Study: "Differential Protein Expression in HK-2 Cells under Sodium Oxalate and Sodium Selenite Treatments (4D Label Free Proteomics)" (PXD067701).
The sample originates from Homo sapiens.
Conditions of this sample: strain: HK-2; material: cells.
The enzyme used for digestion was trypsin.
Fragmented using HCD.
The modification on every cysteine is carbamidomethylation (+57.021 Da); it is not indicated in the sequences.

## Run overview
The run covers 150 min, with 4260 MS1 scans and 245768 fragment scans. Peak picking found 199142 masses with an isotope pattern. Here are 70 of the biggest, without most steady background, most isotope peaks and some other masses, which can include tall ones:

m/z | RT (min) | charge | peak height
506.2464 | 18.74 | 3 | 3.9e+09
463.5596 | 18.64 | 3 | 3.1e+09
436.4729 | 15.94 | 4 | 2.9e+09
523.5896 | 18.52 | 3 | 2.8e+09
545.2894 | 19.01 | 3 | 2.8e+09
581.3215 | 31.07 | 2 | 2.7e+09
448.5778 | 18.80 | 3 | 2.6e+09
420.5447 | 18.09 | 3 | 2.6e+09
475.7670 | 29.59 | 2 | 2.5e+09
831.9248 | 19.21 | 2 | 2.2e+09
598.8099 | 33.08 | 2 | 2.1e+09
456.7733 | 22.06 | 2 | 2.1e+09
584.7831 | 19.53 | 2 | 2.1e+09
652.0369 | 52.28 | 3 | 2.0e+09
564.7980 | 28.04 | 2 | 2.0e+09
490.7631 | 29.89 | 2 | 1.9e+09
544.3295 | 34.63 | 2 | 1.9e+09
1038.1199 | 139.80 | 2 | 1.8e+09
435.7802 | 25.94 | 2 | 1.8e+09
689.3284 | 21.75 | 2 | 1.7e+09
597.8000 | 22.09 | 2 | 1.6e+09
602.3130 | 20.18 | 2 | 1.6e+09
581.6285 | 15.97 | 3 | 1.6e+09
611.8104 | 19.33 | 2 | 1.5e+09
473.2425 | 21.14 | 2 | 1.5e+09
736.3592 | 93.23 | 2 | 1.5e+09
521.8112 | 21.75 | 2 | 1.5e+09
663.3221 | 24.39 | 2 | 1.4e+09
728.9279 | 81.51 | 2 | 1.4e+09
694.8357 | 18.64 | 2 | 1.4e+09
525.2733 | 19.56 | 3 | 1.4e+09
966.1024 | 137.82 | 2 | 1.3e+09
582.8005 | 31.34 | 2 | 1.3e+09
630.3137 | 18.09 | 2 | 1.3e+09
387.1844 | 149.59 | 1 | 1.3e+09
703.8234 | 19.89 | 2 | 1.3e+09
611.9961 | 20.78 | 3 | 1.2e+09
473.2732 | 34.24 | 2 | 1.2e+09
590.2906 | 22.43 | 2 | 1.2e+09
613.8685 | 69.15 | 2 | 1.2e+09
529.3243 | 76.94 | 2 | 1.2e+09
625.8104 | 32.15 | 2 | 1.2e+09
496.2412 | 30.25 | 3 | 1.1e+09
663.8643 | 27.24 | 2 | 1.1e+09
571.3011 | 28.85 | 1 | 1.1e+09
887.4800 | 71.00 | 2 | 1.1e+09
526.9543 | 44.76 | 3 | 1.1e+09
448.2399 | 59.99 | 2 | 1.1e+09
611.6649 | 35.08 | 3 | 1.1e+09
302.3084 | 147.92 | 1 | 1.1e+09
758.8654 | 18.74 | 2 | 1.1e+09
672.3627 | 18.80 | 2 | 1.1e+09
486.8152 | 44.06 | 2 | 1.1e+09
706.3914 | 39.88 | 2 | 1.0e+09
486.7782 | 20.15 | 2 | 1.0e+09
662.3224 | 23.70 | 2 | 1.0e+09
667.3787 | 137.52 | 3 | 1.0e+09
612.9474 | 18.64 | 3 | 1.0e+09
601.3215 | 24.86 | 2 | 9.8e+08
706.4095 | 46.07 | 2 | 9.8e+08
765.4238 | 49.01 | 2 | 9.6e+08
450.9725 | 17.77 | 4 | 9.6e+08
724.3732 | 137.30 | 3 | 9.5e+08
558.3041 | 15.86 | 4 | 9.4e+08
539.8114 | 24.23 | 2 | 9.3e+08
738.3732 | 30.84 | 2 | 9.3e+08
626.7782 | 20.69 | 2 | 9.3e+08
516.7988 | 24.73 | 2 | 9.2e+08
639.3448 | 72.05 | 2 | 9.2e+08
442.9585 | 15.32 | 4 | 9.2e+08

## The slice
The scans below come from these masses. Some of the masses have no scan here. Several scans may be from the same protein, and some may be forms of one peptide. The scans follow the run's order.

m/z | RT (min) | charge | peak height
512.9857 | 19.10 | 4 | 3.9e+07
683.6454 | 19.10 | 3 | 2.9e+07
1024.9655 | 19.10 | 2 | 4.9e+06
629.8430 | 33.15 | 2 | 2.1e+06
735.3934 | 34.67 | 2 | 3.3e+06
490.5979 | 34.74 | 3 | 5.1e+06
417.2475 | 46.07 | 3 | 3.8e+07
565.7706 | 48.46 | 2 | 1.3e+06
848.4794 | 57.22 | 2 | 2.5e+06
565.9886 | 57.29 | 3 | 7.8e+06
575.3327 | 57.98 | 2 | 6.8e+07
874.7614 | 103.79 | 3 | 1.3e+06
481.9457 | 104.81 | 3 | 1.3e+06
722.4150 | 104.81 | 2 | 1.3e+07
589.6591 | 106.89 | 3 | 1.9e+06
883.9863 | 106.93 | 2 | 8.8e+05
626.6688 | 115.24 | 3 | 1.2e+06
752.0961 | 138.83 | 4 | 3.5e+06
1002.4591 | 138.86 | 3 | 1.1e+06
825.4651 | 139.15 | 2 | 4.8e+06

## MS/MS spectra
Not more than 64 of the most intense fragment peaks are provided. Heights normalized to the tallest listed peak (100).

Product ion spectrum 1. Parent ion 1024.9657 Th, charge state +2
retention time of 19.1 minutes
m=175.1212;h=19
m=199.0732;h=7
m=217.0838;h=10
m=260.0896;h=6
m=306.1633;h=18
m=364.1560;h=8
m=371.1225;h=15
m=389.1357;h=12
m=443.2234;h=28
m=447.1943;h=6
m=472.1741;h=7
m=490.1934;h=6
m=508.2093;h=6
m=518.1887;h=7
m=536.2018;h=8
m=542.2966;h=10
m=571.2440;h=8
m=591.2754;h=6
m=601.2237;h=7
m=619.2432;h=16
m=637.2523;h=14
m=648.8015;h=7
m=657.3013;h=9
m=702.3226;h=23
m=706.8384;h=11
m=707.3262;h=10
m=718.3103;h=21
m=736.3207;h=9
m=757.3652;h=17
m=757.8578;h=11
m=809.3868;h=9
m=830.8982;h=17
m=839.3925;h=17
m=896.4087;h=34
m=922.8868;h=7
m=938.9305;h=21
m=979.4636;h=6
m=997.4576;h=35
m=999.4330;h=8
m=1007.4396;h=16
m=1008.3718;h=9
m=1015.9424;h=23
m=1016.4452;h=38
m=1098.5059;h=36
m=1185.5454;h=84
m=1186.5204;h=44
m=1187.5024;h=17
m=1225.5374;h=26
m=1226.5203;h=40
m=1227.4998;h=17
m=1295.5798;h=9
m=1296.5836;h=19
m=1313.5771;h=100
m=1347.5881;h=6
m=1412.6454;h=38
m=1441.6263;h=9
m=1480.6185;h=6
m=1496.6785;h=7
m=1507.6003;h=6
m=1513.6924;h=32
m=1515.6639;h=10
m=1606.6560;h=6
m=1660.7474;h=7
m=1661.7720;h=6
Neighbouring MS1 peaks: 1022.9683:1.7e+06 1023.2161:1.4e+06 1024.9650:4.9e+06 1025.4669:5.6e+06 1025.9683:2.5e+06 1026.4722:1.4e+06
Leading candidate: GDSEFTVQSTTGHCVHMR
Posterior probability: 99%
Protein: Heterogeneous nuclear ribonucleoprotein F (HNRNPF, P52597)
Annotated peaks:
y1+ +R: 175.1212
y2+ +M: 306.1633
y3+ +H: 443.2234
y4+ +V: 542.2966
y5+ +C: 702.3226
y6+ +H: 839.3925
y7+ +G: 896.4087
y8+ +T: 997.4576
y9+ +T: 1098.5059
y10+ +S: 1185.5454
y11+ +Q: 1313.5771
y11++: 657.3013
y12+ +V: 1412.6454
y12++: 706.8384
y13+ +T: 1513.6924
y13++: 757.3652
y14+ +F: 1660.7474
y14++: 830.8982
y16++ +SE: 938.9305
b3+ +GDS: 260.0896
b4+ +E: 389.1357
b5+ +F: 536.2018
b6+ +T: 637.2523
b7+ +V: 736.3207
b13+: 1347.5881
b14+ +C: 1507.6003
y11-H2O+: 1295.5798
y11-NH3+: 1296.5836
y13-NH3+: 1496.6785
b4-H2O+: 371.1225
b5-H2O+: 518.1887
b6-H2O+: 619.2432
b7-H2O+: 718.3103
a5+: 508.2093
precursor-H2O++: 1015.9424
precursor-NH3++: 1016.4452
internal SE-H2O: 199.0732
internal SE: 217.0838
internal SEF: 364.1560

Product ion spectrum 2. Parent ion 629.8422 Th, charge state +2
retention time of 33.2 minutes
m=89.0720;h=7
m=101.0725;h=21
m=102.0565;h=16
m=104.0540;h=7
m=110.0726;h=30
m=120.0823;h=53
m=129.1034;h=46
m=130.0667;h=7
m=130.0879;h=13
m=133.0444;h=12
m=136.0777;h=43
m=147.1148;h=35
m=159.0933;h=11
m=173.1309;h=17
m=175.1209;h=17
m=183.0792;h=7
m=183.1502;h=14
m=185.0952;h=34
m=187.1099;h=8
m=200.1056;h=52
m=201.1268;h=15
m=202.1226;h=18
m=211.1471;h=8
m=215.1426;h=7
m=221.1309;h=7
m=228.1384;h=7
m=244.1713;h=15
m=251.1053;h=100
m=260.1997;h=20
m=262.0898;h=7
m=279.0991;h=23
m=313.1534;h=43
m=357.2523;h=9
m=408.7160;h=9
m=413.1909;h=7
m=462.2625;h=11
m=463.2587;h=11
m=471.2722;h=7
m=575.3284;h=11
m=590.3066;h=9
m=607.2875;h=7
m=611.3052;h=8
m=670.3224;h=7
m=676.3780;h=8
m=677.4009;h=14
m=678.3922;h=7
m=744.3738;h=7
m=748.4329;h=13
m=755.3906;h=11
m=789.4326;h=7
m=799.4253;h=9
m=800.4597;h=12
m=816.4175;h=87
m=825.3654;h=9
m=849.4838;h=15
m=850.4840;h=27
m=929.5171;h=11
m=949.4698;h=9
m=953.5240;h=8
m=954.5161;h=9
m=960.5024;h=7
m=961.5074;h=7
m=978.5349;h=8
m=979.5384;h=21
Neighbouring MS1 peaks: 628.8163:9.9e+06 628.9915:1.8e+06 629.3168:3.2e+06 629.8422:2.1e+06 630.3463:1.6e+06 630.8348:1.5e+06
Leading candidate: no peptide assigned

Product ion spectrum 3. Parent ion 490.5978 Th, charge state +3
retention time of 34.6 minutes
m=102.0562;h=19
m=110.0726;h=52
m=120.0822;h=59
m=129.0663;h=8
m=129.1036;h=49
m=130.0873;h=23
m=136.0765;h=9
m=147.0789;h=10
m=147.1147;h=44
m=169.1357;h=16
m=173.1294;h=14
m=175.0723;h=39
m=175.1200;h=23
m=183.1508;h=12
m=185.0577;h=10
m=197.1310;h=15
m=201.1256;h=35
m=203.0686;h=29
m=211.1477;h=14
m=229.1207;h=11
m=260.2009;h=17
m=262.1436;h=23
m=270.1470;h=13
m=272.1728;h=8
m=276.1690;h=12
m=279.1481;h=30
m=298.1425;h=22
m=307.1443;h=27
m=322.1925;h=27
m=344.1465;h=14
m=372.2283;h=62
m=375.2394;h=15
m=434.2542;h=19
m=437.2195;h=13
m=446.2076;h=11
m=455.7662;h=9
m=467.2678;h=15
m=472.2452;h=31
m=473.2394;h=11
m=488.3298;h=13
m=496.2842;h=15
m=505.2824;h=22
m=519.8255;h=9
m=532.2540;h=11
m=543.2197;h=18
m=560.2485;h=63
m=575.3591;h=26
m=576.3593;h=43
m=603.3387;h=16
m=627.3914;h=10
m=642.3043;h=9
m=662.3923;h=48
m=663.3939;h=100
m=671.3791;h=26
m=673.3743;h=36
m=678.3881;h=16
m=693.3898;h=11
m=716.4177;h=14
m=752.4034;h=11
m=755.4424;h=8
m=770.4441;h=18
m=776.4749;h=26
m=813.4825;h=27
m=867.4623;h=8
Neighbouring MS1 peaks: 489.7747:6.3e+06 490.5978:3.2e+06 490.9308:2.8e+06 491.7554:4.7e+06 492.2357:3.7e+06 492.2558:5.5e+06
Leading candidate: SSDRNPPIDDLIK
Posterior probability: 99%
Protein: Importin subunit alpha-3 (KPNA4, O00629) (or a close relative)
Annotated peaks:
y1+ +K: 147.1147
y2+ +I: 260.2009
y5+ +DDL: 603.3387
y6+ +I: 716.4177
y7+ +P: 813.4825
y8++ +P: 455.7662
b2+ +SS: 175.0723
b4+ +DR: 446.2076
b5+ +N: 560.2485
y1-H2O+: 129.1036
y1-NH3+: 130.0873
b5-NH3+: 543.2197
a2+: 147.0789
a5+: 532.2540

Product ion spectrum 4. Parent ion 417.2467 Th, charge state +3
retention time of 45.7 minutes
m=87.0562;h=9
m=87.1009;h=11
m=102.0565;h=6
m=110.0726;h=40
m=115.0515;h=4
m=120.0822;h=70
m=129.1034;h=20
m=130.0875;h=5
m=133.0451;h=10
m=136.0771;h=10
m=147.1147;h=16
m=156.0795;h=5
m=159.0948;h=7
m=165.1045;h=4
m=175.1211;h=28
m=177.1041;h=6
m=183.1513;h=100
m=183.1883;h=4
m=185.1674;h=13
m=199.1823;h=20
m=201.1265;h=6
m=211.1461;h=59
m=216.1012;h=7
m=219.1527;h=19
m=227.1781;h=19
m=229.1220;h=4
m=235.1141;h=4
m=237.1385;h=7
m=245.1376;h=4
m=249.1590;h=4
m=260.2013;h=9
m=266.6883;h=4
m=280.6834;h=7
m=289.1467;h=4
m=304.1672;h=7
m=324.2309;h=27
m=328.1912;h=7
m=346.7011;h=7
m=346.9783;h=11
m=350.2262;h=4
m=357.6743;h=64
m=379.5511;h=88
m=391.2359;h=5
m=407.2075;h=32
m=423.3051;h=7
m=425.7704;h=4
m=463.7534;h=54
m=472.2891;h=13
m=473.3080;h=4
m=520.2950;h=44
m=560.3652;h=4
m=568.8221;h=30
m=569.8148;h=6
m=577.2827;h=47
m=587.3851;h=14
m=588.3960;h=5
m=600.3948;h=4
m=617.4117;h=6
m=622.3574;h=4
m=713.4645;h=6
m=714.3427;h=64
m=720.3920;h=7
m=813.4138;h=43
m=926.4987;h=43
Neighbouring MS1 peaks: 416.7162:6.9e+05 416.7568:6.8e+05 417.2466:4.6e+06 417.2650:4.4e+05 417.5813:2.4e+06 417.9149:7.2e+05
Leading candidate: LPILVHCLER
Posterior probability: 99%
Protein: Importin subunit alpha-3 (KPNA4, O00629)
Annotated peaks:
y1+ +R: 175.1211
y2+ +E: 304.1672
y4+ +CL: 577.2827
y4++: 289.1467
y5+ +H: 714.3427
y5++: 357.6743
y6+ +V: 813.4138
y6++: 407.2075
y7+ +L: 926.4987
y7++: 463.7534
y8++ +I: 520.2950
y9++ +P: 568.8221
y9+++: 379.5511
b2+ +LP: 211.1461
b3+ +I: 324.2309
a2+: 183.1513
internal IL-CO: 199.1823
internal IL: 227.1781
internal VH: 237.1385
internal PILVH: 560.3652
internal PILVHC: 720.3920
immonium E: 102.0565
immonium H: 110.0726
immonium C(cam): 133.0451

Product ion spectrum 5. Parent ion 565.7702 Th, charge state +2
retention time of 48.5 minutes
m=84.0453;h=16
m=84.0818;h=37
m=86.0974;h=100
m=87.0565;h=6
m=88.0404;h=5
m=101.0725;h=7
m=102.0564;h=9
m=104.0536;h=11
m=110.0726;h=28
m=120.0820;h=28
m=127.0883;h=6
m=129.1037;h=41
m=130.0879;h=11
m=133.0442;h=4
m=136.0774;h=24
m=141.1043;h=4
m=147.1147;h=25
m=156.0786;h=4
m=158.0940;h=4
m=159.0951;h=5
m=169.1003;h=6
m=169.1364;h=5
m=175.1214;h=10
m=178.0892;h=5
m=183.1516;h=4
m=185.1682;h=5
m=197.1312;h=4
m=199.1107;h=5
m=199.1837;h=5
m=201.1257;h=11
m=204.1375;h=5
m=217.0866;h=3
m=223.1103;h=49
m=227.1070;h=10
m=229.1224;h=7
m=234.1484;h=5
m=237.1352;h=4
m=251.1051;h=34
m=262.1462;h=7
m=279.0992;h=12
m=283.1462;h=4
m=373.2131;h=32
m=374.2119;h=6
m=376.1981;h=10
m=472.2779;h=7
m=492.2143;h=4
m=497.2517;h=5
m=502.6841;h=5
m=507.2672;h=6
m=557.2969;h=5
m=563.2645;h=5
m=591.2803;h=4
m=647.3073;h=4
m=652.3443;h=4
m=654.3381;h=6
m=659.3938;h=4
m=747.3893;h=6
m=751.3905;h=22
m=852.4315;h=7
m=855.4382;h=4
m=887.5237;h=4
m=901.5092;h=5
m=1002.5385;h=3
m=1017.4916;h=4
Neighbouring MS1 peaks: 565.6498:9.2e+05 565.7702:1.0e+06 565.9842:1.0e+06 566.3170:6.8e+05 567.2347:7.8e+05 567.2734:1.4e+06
Leading candidate: DYTPFSCLK
Posterior probability: 99%
Protein: DNA primase large subunit (PRIM2, P49643)
Annotated peaks:
y1+ +K: 147.1147
y4+ +SCL: 507.2672
y5+ +F: 654.3381
y6+ +P: 751.3905
y6++: 376.1981
y7+ +T: 852.4315
b2+ +DY: 279.0992
y1-H2O+: 129.1037
y1-NH3+: 130.0879
a1+: 88.0404
a2+: 251.1051
immonium K-NH3: 84.0818
immonium L/I: 86.0974
immonium F: 120.0820
immonium C(cam): 133.0442
immonium Y: 136.0774

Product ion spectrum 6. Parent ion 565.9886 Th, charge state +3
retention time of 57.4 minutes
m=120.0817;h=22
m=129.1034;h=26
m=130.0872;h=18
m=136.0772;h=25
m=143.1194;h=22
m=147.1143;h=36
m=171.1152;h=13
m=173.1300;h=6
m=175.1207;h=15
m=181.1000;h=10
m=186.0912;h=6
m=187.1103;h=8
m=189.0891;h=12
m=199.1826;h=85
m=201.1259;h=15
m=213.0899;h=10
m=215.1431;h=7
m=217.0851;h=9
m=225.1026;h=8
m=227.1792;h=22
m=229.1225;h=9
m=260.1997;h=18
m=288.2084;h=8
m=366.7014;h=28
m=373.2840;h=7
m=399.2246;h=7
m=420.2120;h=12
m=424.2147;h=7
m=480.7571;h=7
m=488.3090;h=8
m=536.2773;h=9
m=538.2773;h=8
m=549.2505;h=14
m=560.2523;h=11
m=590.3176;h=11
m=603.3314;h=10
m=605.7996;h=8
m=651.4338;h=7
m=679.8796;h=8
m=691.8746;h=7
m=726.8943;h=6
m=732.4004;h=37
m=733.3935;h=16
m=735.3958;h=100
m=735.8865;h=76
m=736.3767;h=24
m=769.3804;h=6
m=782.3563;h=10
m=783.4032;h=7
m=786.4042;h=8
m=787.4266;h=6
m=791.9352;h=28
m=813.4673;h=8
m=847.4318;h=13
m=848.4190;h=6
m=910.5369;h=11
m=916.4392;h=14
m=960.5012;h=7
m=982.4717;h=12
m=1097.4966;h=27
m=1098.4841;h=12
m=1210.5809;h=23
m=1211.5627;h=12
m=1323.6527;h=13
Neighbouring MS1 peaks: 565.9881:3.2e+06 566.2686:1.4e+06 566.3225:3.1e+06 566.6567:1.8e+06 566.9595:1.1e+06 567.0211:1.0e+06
Against scan 3, the neutral mass is about 226.17 Da heavier. Recurring here: scan 3's y1+, y2+, y5+ and y7+. Moved by the same mass: that scan's b5+ to 786.4042 (b7+ here).
Leading candidate: LLSSDRNPPIDDLIK
Posterior probability: 99%
Protein: Importin subunit alpha-3 (KPNA4, O00629) (or a close relative)
Annotated peaks:
y1+ +K: 147.1143
y2+ +I: 260.1997
y3+ +L: 373.2840
y4+ +D: 488.3090
y5+ +D: 603.3314
y7+ +PI: 813.4673
y8+ +P: 910.5369
y12++: 691.8746
y13++ +S: 735.3958
y14++ +L: 791.9352
b2+ +LL: 227.1792
b7+: 786.4042
b12+: 1323.6527
y1-H2O+: 129.1034
y1-NH3+: 130.0872
y14-NH3++: 783.4032
b7-NH3+: 769.3804
a2+: 199.1826

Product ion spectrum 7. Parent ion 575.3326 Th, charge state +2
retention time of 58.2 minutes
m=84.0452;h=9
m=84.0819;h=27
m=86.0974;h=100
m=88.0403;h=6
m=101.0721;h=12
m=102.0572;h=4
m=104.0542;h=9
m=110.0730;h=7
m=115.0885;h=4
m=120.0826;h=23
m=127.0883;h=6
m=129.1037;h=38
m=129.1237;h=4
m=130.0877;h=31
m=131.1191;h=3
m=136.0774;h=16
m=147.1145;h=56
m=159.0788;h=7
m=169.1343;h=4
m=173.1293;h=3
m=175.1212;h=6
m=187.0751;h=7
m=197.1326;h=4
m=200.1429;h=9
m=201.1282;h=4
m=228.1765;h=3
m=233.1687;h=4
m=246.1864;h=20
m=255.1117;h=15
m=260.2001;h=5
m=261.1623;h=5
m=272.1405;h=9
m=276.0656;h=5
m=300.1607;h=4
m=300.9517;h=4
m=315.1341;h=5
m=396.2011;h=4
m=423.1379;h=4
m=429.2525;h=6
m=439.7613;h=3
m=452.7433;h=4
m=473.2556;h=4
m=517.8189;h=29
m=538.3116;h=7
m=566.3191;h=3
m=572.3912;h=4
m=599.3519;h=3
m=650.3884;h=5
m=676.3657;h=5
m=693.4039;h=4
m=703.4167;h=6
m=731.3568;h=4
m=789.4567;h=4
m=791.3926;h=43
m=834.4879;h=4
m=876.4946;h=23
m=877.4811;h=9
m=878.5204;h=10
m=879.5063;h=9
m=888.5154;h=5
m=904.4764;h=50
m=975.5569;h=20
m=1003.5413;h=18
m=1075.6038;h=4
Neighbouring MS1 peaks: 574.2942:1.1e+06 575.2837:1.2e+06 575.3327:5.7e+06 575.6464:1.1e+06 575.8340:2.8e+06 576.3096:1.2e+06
Leading candidate: DRPFFAGLVK
Posterior probability: 75%
Protein: a variant or close relative of Nucleoside diphosphate kinase B (NME2, P22392), if the peptide is right
Annotated peaks:
y1+ +K: 147.1145
y2+ +V: 246.1864
y8+: 878.5204
y8++: 439.7613
y9++ +R: 517.8189
b2+ +DR: 272.1405
b7+: 791.3926
b7++: 396.2011
b8+ +L: 904.4764
b8++: 452.7433
b9+ +V: 1003.5413
y1-H2O+: 129.1037
y1-NH3+: 130.0877
b2-NH3+: 255.1117
a1+: 88.0403
a9+: 975.5569
precursor-H2O++: 566.3191
immonium K-NH3: 84.0819
immonium L/I: 86.0974
immonium F: 120.0826

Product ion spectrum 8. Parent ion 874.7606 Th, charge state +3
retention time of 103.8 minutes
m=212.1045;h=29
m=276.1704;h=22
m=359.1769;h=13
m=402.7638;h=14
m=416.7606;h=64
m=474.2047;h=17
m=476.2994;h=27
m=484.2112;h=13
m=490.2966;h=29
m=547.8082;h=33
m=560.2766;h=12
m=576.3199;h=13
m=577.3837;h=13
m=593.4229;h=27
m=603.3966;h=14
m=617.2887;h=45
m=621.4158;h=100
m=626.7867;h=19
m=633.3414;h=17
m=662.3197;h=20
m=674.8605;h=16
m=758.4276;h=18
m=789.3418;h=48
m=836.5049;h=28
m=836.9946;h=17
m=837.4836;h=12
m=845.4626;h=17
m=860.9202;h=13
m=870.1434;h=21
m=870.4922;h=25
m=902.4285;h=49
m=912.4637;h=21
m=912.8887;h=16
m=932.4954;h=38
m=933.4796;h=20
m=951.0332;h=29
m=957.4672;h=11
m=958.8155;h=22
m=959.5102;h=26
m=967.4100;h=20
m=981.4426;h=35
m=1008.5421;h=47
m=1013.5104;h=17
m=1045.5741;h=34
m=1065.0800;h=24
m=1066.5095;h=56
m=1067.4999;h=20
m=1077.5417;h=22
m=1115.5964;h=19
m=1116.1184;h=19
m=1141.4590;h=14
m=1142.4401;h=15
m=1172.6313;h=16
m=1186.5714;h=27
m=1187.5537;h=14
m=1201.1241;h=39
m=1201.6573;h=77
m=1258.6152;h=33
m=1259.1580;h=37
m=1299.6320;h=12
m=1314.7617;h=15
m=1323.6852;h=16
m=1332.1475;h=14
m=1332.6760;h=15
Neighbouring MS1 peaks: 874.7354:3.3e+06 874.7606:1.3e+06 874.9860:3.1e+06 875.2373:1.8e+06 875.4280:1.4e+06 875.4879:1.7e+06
Leading candidate: HQNVCEQAVWALGNIIGDGPQCR
Posterior probability: 90%
Protein: Importin subunit alpha-3 (KPNA4, O00629) (or a close relative)
Annotated peaks:
y4+: 560.2766
y5+ +G: 617.2887
y7+ +GD: 789.3418
y8+ +I: 902.4285
y11+ +GNI: 1186.5714
y12+ +L: 1299.6320
b8+: 967.4100
b8++: 484.2112
b10++ +VW: 626.7867
b15++: 860.9202

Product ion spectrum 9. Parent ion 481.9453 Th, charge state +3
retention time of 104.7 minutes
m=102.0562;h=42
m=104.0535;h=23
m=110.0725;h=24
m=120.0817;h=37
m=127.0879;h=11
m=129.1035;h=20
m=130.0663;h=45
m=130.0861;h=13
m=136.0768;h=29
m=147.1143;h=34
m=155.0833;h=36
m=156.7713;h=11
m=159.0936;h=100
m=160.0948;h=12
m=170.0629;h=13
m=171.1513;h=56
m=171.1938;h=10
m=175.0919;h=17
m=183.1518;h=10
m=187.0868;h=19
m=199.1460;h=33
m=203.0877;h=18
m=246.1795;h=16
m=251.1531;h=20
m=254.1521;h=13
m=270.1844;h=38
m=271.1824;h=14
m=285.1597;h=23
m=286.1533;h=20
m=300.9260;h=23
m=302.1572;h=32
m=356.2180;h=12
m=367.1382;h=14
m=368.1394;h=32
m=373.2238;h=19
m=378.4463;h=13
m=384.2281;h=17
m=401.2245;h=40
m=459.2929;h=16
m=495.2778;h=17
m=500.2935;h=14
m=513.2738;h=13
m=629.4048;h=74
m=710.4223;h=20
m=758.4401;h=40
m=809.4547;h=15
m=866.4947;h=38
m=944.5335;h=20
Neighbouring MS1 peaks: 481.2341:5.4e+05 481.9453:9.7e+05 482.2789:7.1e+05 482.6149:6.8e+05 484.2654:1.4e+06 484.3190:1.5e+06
Leading candidate: VVAMVWEGLNVVK
Posterior probability: 99%
Protein: Nucleoside diphosphate kinase B (NME2, P22392) (or a close relative)
Annotated peaks:
y1+ +K: 147.1143
y2+ +V: 246.1795
y4+ +NV: 459.2929
y6+ +GL: 629.4048
y7+ +E: 758.4401
y8+ +W: 944.5335
b2+ +VV: 199.1460
b3+ +A: 270.1844
b4+ +M: 401.2245
b5+ +V: 500.2935
y1-H2O+: 129.1035
y1-NH3+: 130.0861
a2+: 171.1513
internal AM-CO: 175.0919
internal AM: 203.0877
internal GLN: 285.1597
internal VAM: 302.1572
internal GLNV: 384.2281
immonium E: 102.0562
immonium M: 104.0535
immonium W: 159.0936
immonium W 13C: 160.0948

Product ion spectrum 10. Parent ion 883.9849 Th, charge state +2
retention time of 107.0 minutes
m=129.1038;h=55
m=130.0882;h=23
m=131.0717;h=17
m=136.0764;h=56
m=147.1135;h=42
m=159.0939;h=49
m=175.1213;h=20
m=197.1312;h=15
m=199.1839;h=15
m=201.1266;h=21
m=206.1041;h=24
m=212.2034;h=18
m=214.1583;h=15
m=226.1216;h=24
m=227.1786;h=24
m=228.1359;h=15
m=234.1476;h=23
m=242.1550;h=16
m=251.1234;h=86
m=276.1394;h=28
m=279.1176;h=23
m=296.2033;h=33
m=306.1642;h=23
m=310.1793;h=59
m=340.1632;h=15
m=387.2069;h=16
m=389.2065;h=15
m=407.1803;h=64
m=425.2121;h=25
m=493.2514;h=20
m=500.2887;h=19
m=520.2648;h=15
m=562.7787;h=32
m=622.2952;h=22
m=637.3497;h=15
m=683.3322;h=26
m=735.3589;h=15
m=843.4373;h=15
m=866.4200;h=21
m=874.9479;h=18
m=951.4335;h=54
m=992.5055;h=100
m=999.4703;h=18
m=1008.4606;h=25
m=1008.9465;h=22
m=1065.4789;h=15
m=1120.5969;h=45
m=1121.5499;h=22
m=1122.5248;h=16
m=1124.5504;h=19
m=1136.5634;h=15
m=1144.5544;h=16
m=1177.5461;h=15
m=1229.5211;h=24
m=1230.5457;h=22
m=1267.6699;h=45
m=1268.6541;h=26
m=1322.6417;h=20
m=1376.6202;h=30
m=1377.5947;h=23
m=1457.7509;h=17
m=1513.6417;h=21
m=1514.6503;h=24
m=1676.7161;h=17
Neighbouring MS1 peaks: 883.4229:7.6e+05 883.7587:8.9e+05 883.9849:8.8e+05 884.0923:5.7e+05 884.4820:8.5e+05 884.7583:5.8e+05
Leading candidate: ISLWFKPEELVDYK
Posterior probability: 99%
Protein: Nucleoside diphosphate kinase B (NME2, P22392)
Annotated peaks:
y1+ +K: 147.1135
y2+ +Y: 310.1793
y3+ +D: 425.2121
y5+ +LV: 637.3497
y8+ +PEE: 992.5055
y9+ +K: 1120.5969
y10+ +F: 1267.6699
b2+ +IS: 201.1266
b4+ +LW: 500.2887
b12+: 1457.7509
y1-H2O+: 129.1038
y1-NH3+: 130.0882
b3-H2O+: 296.2033
internal SLW: 387.2069
internal PEELVD: 683.3322
immonium Y: 136.0764
immonium W: 159.0939

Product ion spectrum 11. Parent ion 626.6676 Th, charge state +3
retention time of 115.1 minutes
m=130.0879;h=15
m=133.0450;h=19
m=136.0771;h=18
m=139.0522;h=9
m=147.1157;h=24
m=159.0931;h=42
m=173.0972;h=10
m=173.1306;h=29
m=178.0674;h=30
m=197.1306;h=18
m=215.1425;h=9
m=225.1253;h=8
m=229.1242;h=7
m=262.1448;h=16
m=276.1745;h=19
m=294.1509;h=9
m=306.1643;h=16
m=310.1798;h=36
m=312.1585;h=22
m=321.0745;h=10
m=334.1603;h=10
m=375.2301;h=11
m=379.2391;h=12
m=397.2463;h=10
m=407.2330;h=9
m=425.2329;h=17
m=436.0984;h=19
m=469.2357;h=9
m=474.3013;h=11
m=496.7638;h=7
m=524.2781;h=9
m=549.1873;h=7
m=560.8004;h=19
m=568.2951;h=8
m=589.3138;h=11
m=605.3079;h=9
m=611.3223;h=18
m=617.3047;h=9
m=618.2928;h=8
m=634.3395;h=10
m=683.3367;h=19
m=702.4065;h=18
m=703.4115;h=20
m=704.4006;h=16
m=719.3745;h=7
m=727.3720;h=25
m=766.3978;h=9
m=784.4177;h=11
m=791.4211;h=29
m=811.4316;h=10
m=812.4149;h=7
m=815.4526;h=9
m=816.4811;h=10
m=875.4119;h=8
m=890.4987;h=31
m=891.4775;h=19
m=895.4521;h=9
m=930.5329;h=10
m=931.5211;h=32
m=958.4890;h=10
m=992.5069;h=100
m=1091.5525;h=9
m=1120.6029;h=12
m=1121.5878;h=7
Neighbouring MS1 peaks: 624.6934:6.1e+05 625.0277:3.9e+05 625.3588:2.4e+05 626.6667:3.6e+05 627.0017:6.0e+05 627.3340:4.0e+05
Against scan 10, the neutral mass is about 111.03 Da heavier. Recurring here: that scan's y1+, y2+, y8+ and y9+. Moved by the same mass: that scan's b2+ to 312.1585 (b3+ here), b4+ to 611.3223 (b5+ here).
Leading candidate: EIS(-h2o)LWFKPEELVDYK
Posterior probability: 55%
Alternative assignments: E(-h2o)ISLWFKPEELVDYK 35%
Too few site-determining ions to place the modification firmly.
Protein: Nucleoside diphosphate kinase B (NME2, P22392)
Annotated peaks (top candidate):
y1+ +K: 147.1157
y2+ +Y: 310.1798
y4+ +VD: 524.2781
y6+ +EL: 766.3978
y7+ +E: 895.4521
y8+ +P: 992.5069
y9+ +K: 1120.6029
y9++: 560.8004
y10++ +F: 634.3395
y11++ +W: 727.3720
b3+ +EIS(-h2o): 312.1585
b5+ +LW: 611.3223
y1-NH3+: 130.0879
b2-H2O+: 225.1253
b3-H2O+: 294.1509
b4-H2O+: 407.2330
a2+: 215.1425
internal FK: 276.1745
internal WF-CO: 306.1643
internal WF: 334.1603
internal PEEL: 469.2357
internal PEELVD: 683.3367
immonium Y: 136.0771
immonium W: 159.0931

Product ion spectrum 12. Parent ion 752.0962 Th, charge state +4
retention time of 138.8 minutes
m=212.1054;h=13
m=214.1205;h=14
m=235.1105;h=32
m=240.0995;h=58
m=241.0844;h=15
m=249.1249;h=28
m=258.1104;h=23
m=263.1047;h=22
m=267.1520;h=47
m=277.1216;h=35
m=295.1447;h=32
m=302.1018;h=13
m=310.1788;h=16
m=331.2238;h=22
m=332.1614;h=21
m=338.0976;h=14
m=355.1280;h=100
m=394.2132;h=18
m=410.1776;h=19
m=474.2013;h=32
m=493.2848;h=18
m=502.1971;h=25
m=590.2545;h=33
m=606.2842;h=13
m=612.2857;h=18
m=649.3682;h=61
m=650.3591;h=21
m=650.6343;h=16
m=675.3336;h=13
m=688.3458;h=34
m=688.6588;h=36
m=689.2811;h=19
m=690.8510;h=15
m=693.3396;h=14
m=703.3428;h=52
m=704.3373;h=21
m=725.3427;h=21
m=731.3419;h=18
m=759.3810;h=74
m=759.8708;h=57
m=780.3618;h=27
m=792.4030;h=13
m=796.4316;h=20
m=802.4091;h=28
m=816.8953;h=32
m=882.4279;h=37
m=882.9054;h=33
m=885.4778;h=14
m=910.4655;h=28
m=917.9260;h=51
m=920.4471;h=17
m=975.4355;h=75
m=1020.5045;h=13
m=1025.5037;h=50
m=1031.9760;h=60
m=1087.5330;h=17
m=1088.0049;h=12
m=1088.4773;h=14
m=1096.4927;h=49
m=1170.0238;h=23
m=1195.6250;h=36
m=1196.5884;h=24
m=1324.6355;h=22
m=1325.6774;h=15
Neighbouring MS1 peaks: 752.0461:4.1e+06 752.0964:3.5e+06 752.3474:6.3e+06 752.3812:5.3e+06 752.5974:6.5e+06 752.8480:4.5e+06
Leading candidate: EQDFFFELDAMDHLQSFIADCDRR
Posterior probability: 90%
Protein: Putative RNA-binding protein Luc7-like 2 (LUC7L2, Q9Y383)
Annotated peaks:
y2+ +RR: 331.2238
y4+ +CD: 606.2842
y11++: 690.8510
y12++ +H: 759.3810
y13++ +D: 816.8953
y15++ +AM: 917.9260
y15+++: 612.2857
y16++ +D: 975.4355
y16+++: 650.6343
y17++ +L: 1031.9760
y18++ +E: 1096.4927
y18+++: 731.3419
y19++ +F: 1170.0238
y19+++: 780.3618
b2+ +EQ: 258.1104
y18-NH3++: 1088.0049
b2-H2O+: 240.0995
b2-NH3+: 241.0844
b3-H2O+: 355.1280
b4-H2O+: 502.1971
internal DFF: 410.1776

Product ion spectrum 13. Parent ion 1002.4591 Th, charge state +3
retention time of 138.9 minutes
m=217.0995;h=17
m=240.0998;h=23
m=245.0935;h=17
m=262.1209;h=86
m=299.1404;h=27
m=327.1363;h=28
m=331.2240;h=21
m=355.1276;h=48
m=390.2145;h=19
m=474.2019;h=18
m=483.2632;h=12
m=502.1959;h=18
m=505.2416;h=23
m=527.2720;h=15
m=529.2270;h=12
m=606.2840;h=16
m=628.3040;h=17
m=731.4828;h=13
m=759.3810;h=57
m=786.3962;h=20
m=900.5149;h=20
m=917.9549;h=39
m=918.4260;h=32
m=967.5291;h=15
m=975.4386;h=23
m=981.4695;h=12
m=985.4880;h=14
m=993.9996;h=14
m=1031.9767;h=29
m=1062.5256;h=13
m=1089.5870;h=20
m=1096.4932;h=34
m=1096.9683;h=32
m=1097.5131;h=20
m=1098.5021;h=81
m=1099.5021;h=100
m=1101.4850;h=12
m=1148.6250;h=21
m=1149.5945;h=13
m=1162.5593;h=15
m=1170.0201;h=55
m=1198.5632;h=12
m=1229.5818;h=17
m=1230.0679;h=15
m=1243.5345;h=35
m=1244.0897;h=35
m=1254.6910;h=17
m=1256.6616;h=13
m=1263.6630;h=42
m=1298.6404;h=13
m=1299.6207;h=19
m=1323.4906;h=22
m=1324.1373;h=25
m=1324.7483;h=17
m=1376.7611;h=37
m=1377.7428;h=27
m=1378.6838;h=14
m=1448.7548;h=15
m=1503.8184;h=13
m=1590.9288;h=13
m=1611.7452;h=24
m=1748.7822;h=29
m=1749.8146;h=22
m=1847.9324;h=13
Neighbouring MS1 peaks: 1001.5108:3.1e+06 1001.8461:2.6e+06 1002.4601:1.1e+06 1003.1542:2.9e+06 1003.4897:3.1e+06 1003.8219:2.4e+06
The same neutral mass as scan 12, in a different charge state and at about the same time. Shared peaks include scan 12's y2+, y4+, y12++, y16++, y17++, y18++ and y19++.
Leading candidate: EQDFFFELDAMDHLQSFIADCDRR
Posterior probability: 90%
Protein: Putative RNA-binding protein Luc7-like 2 (LUC7L2, Q9Y383)
Annotated peaks:
y2+ +RR: 331.2240
y4+ +CD: 606.2840
y12++: 759.3810
y16++: 975.4386
y17++ +L: 1031.9767
y18++ +E: 1096.4932
y19++ +F: 1170.0201
b2-H2O+: 240.0998
b3-H2O+: 355.1276
b4-H2O+: 502.1959
b18-H2O++: 1098.5021

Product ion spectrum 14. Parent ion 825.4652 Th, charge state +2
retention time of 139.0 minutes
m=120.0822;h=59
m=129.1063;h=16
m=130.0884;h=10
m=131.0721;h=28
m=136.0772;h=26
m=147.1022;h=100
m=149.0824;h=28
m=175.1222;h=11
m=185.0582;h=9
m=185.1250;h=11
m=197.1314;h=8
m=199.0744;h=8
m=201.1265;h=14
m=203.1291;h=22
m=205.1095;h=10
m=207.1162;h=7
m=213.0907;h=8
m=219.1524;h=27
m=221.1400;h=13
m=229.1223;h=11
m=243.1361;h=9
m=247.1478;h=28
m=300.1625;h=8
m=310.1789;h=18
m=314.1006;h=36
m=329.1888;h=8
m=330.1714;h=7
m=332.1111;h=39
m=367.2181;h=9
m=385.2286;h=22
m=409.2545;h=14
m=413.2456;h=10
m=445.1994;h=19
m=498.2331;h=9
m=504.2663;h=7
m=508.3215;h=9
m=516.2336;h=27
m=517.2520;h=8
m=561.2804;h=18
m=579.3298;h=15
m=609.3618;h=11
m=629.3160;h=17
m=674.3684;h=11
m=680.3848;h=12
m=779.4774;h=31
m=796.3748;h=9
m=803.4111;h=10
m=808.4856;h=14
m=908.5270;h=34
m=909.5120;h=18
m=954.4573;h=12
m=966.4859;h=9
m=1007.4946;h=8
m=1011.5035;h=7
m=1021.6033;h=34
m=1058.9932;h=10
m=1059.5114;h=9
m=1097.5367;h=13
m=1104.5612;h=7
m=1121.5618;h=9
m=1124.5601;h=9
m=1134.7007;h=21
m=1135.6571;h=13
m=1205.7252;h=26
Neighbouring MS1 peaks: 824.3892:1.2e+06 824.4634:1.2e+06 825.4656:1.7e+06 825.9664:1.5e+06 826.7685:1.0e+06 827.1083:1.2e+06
Leading candidate: DSEIALLEGLTVVYK
Posterior probability: 99%
Protein: Coatomer subunit zeta-1 (COPZ1, P61923)
Annotated peaks:
y2+ +YK: 310.1789
y3+ +V: 409.2545
y4+ +V: 508.3215
y5+ +T: 609.3618
y7+ +GL: 779.4774
y8+ +E: 908.5270
y9+ +L: 1021.6033
y10+ +L: 1134.7007
y11+ +A: 1205.7252
b3+ +DSE: 332.1111
b4+ +I: 445.1994
b5+ +A: 516.2336
b6+ +L: 629.3160
y1-NH3+: 130.0884
b2-H2O+: 185.0582
b3-H2O+: 314.1006
b5-H2O+: 498.2331
internal SEI: 330.1714
internal LLEG: 413.2456
immonium Y: 136.0772

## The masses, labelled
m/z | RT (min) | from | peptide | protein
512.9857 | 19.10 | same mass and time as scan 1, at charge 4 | GDSEFTVQSTTGHCVHMR | HNRNPF
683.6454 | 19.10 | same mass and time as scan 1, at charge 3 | GDSEFTVQSTTGHCVHMR | HNRNPF
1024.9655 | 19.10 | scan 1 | GDSEFTVQSTTGHCVHMR | HNRNPF
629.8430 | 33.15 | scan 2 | unknown | -
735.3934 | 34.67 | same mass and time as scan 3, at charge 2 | SSDRNPPIDDLIK | KPNA4 (or a close relative)
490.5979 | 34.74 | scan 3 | SSDRNPPIDDLIK | KPNA4 (or a close relative)
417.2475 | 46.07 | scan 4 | LPILVHCLER | KPNA4
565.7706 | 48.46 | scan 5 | DYTPFSCLK | PRIM2
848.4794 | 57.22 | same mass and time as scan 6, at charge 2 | LLSSDRNPPIDDLIK | KPNA4 (or a close relative)
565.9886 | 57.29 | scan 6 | LLSSDRNPPIDDLIK | KPNA4 (or a close relative)
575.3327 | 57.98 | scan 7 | DRPFFAGLVK (uncertain) | a variant or close relative of NME2, if the peptide is right
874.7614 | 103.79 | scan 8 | HQNVCEQAVWALGNIIGDGPQCR | KPNA4 (or a close relative)
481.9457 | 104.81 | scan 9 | VVAMVWEGLNVVK | NME2 (or a close relative)
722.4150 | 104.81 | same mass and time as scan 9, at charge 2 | VVAMVWEGLNVVK | NME2 (or a close relative)
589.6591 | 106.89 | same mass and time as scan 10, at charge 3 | ISLWFKPEELVDYK | NME2
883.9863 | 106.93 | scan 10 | ISLWFKPEELVDYK | NME2
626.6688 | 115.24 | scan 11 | EIS(-h2o)LWFKPEELVDYK (site uncertain) | NME2
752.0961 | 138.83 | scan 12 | EQDFFFELDAMDHLQSFIADCDRR | LUC7L2
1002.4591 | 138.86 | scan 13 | EQDFFFELDAMDHLQSFIADCDRR | LUC7L2
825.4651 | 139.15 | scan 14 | DSEIALLEGLTVVYK | COPZ1

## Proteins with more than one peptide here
- Scans 3, 4, 6 and 8: 4 peptides of Importin subunit alpha-3 (KPNA4, O00629). These scans cover residues 98-112, 116-125 and 170-192 of its 521 residues. 3 of the peptides could also come from a close relative.
- Scans 9, 10 and 11: 3 peptides of Nucleoside diphosphate kinase B (NME2, P22392). These scans cover residues 73-85 and 129-143 of its 152 residues. 1 of the peptides could also come from a close relative. Scan 7 may belong here too.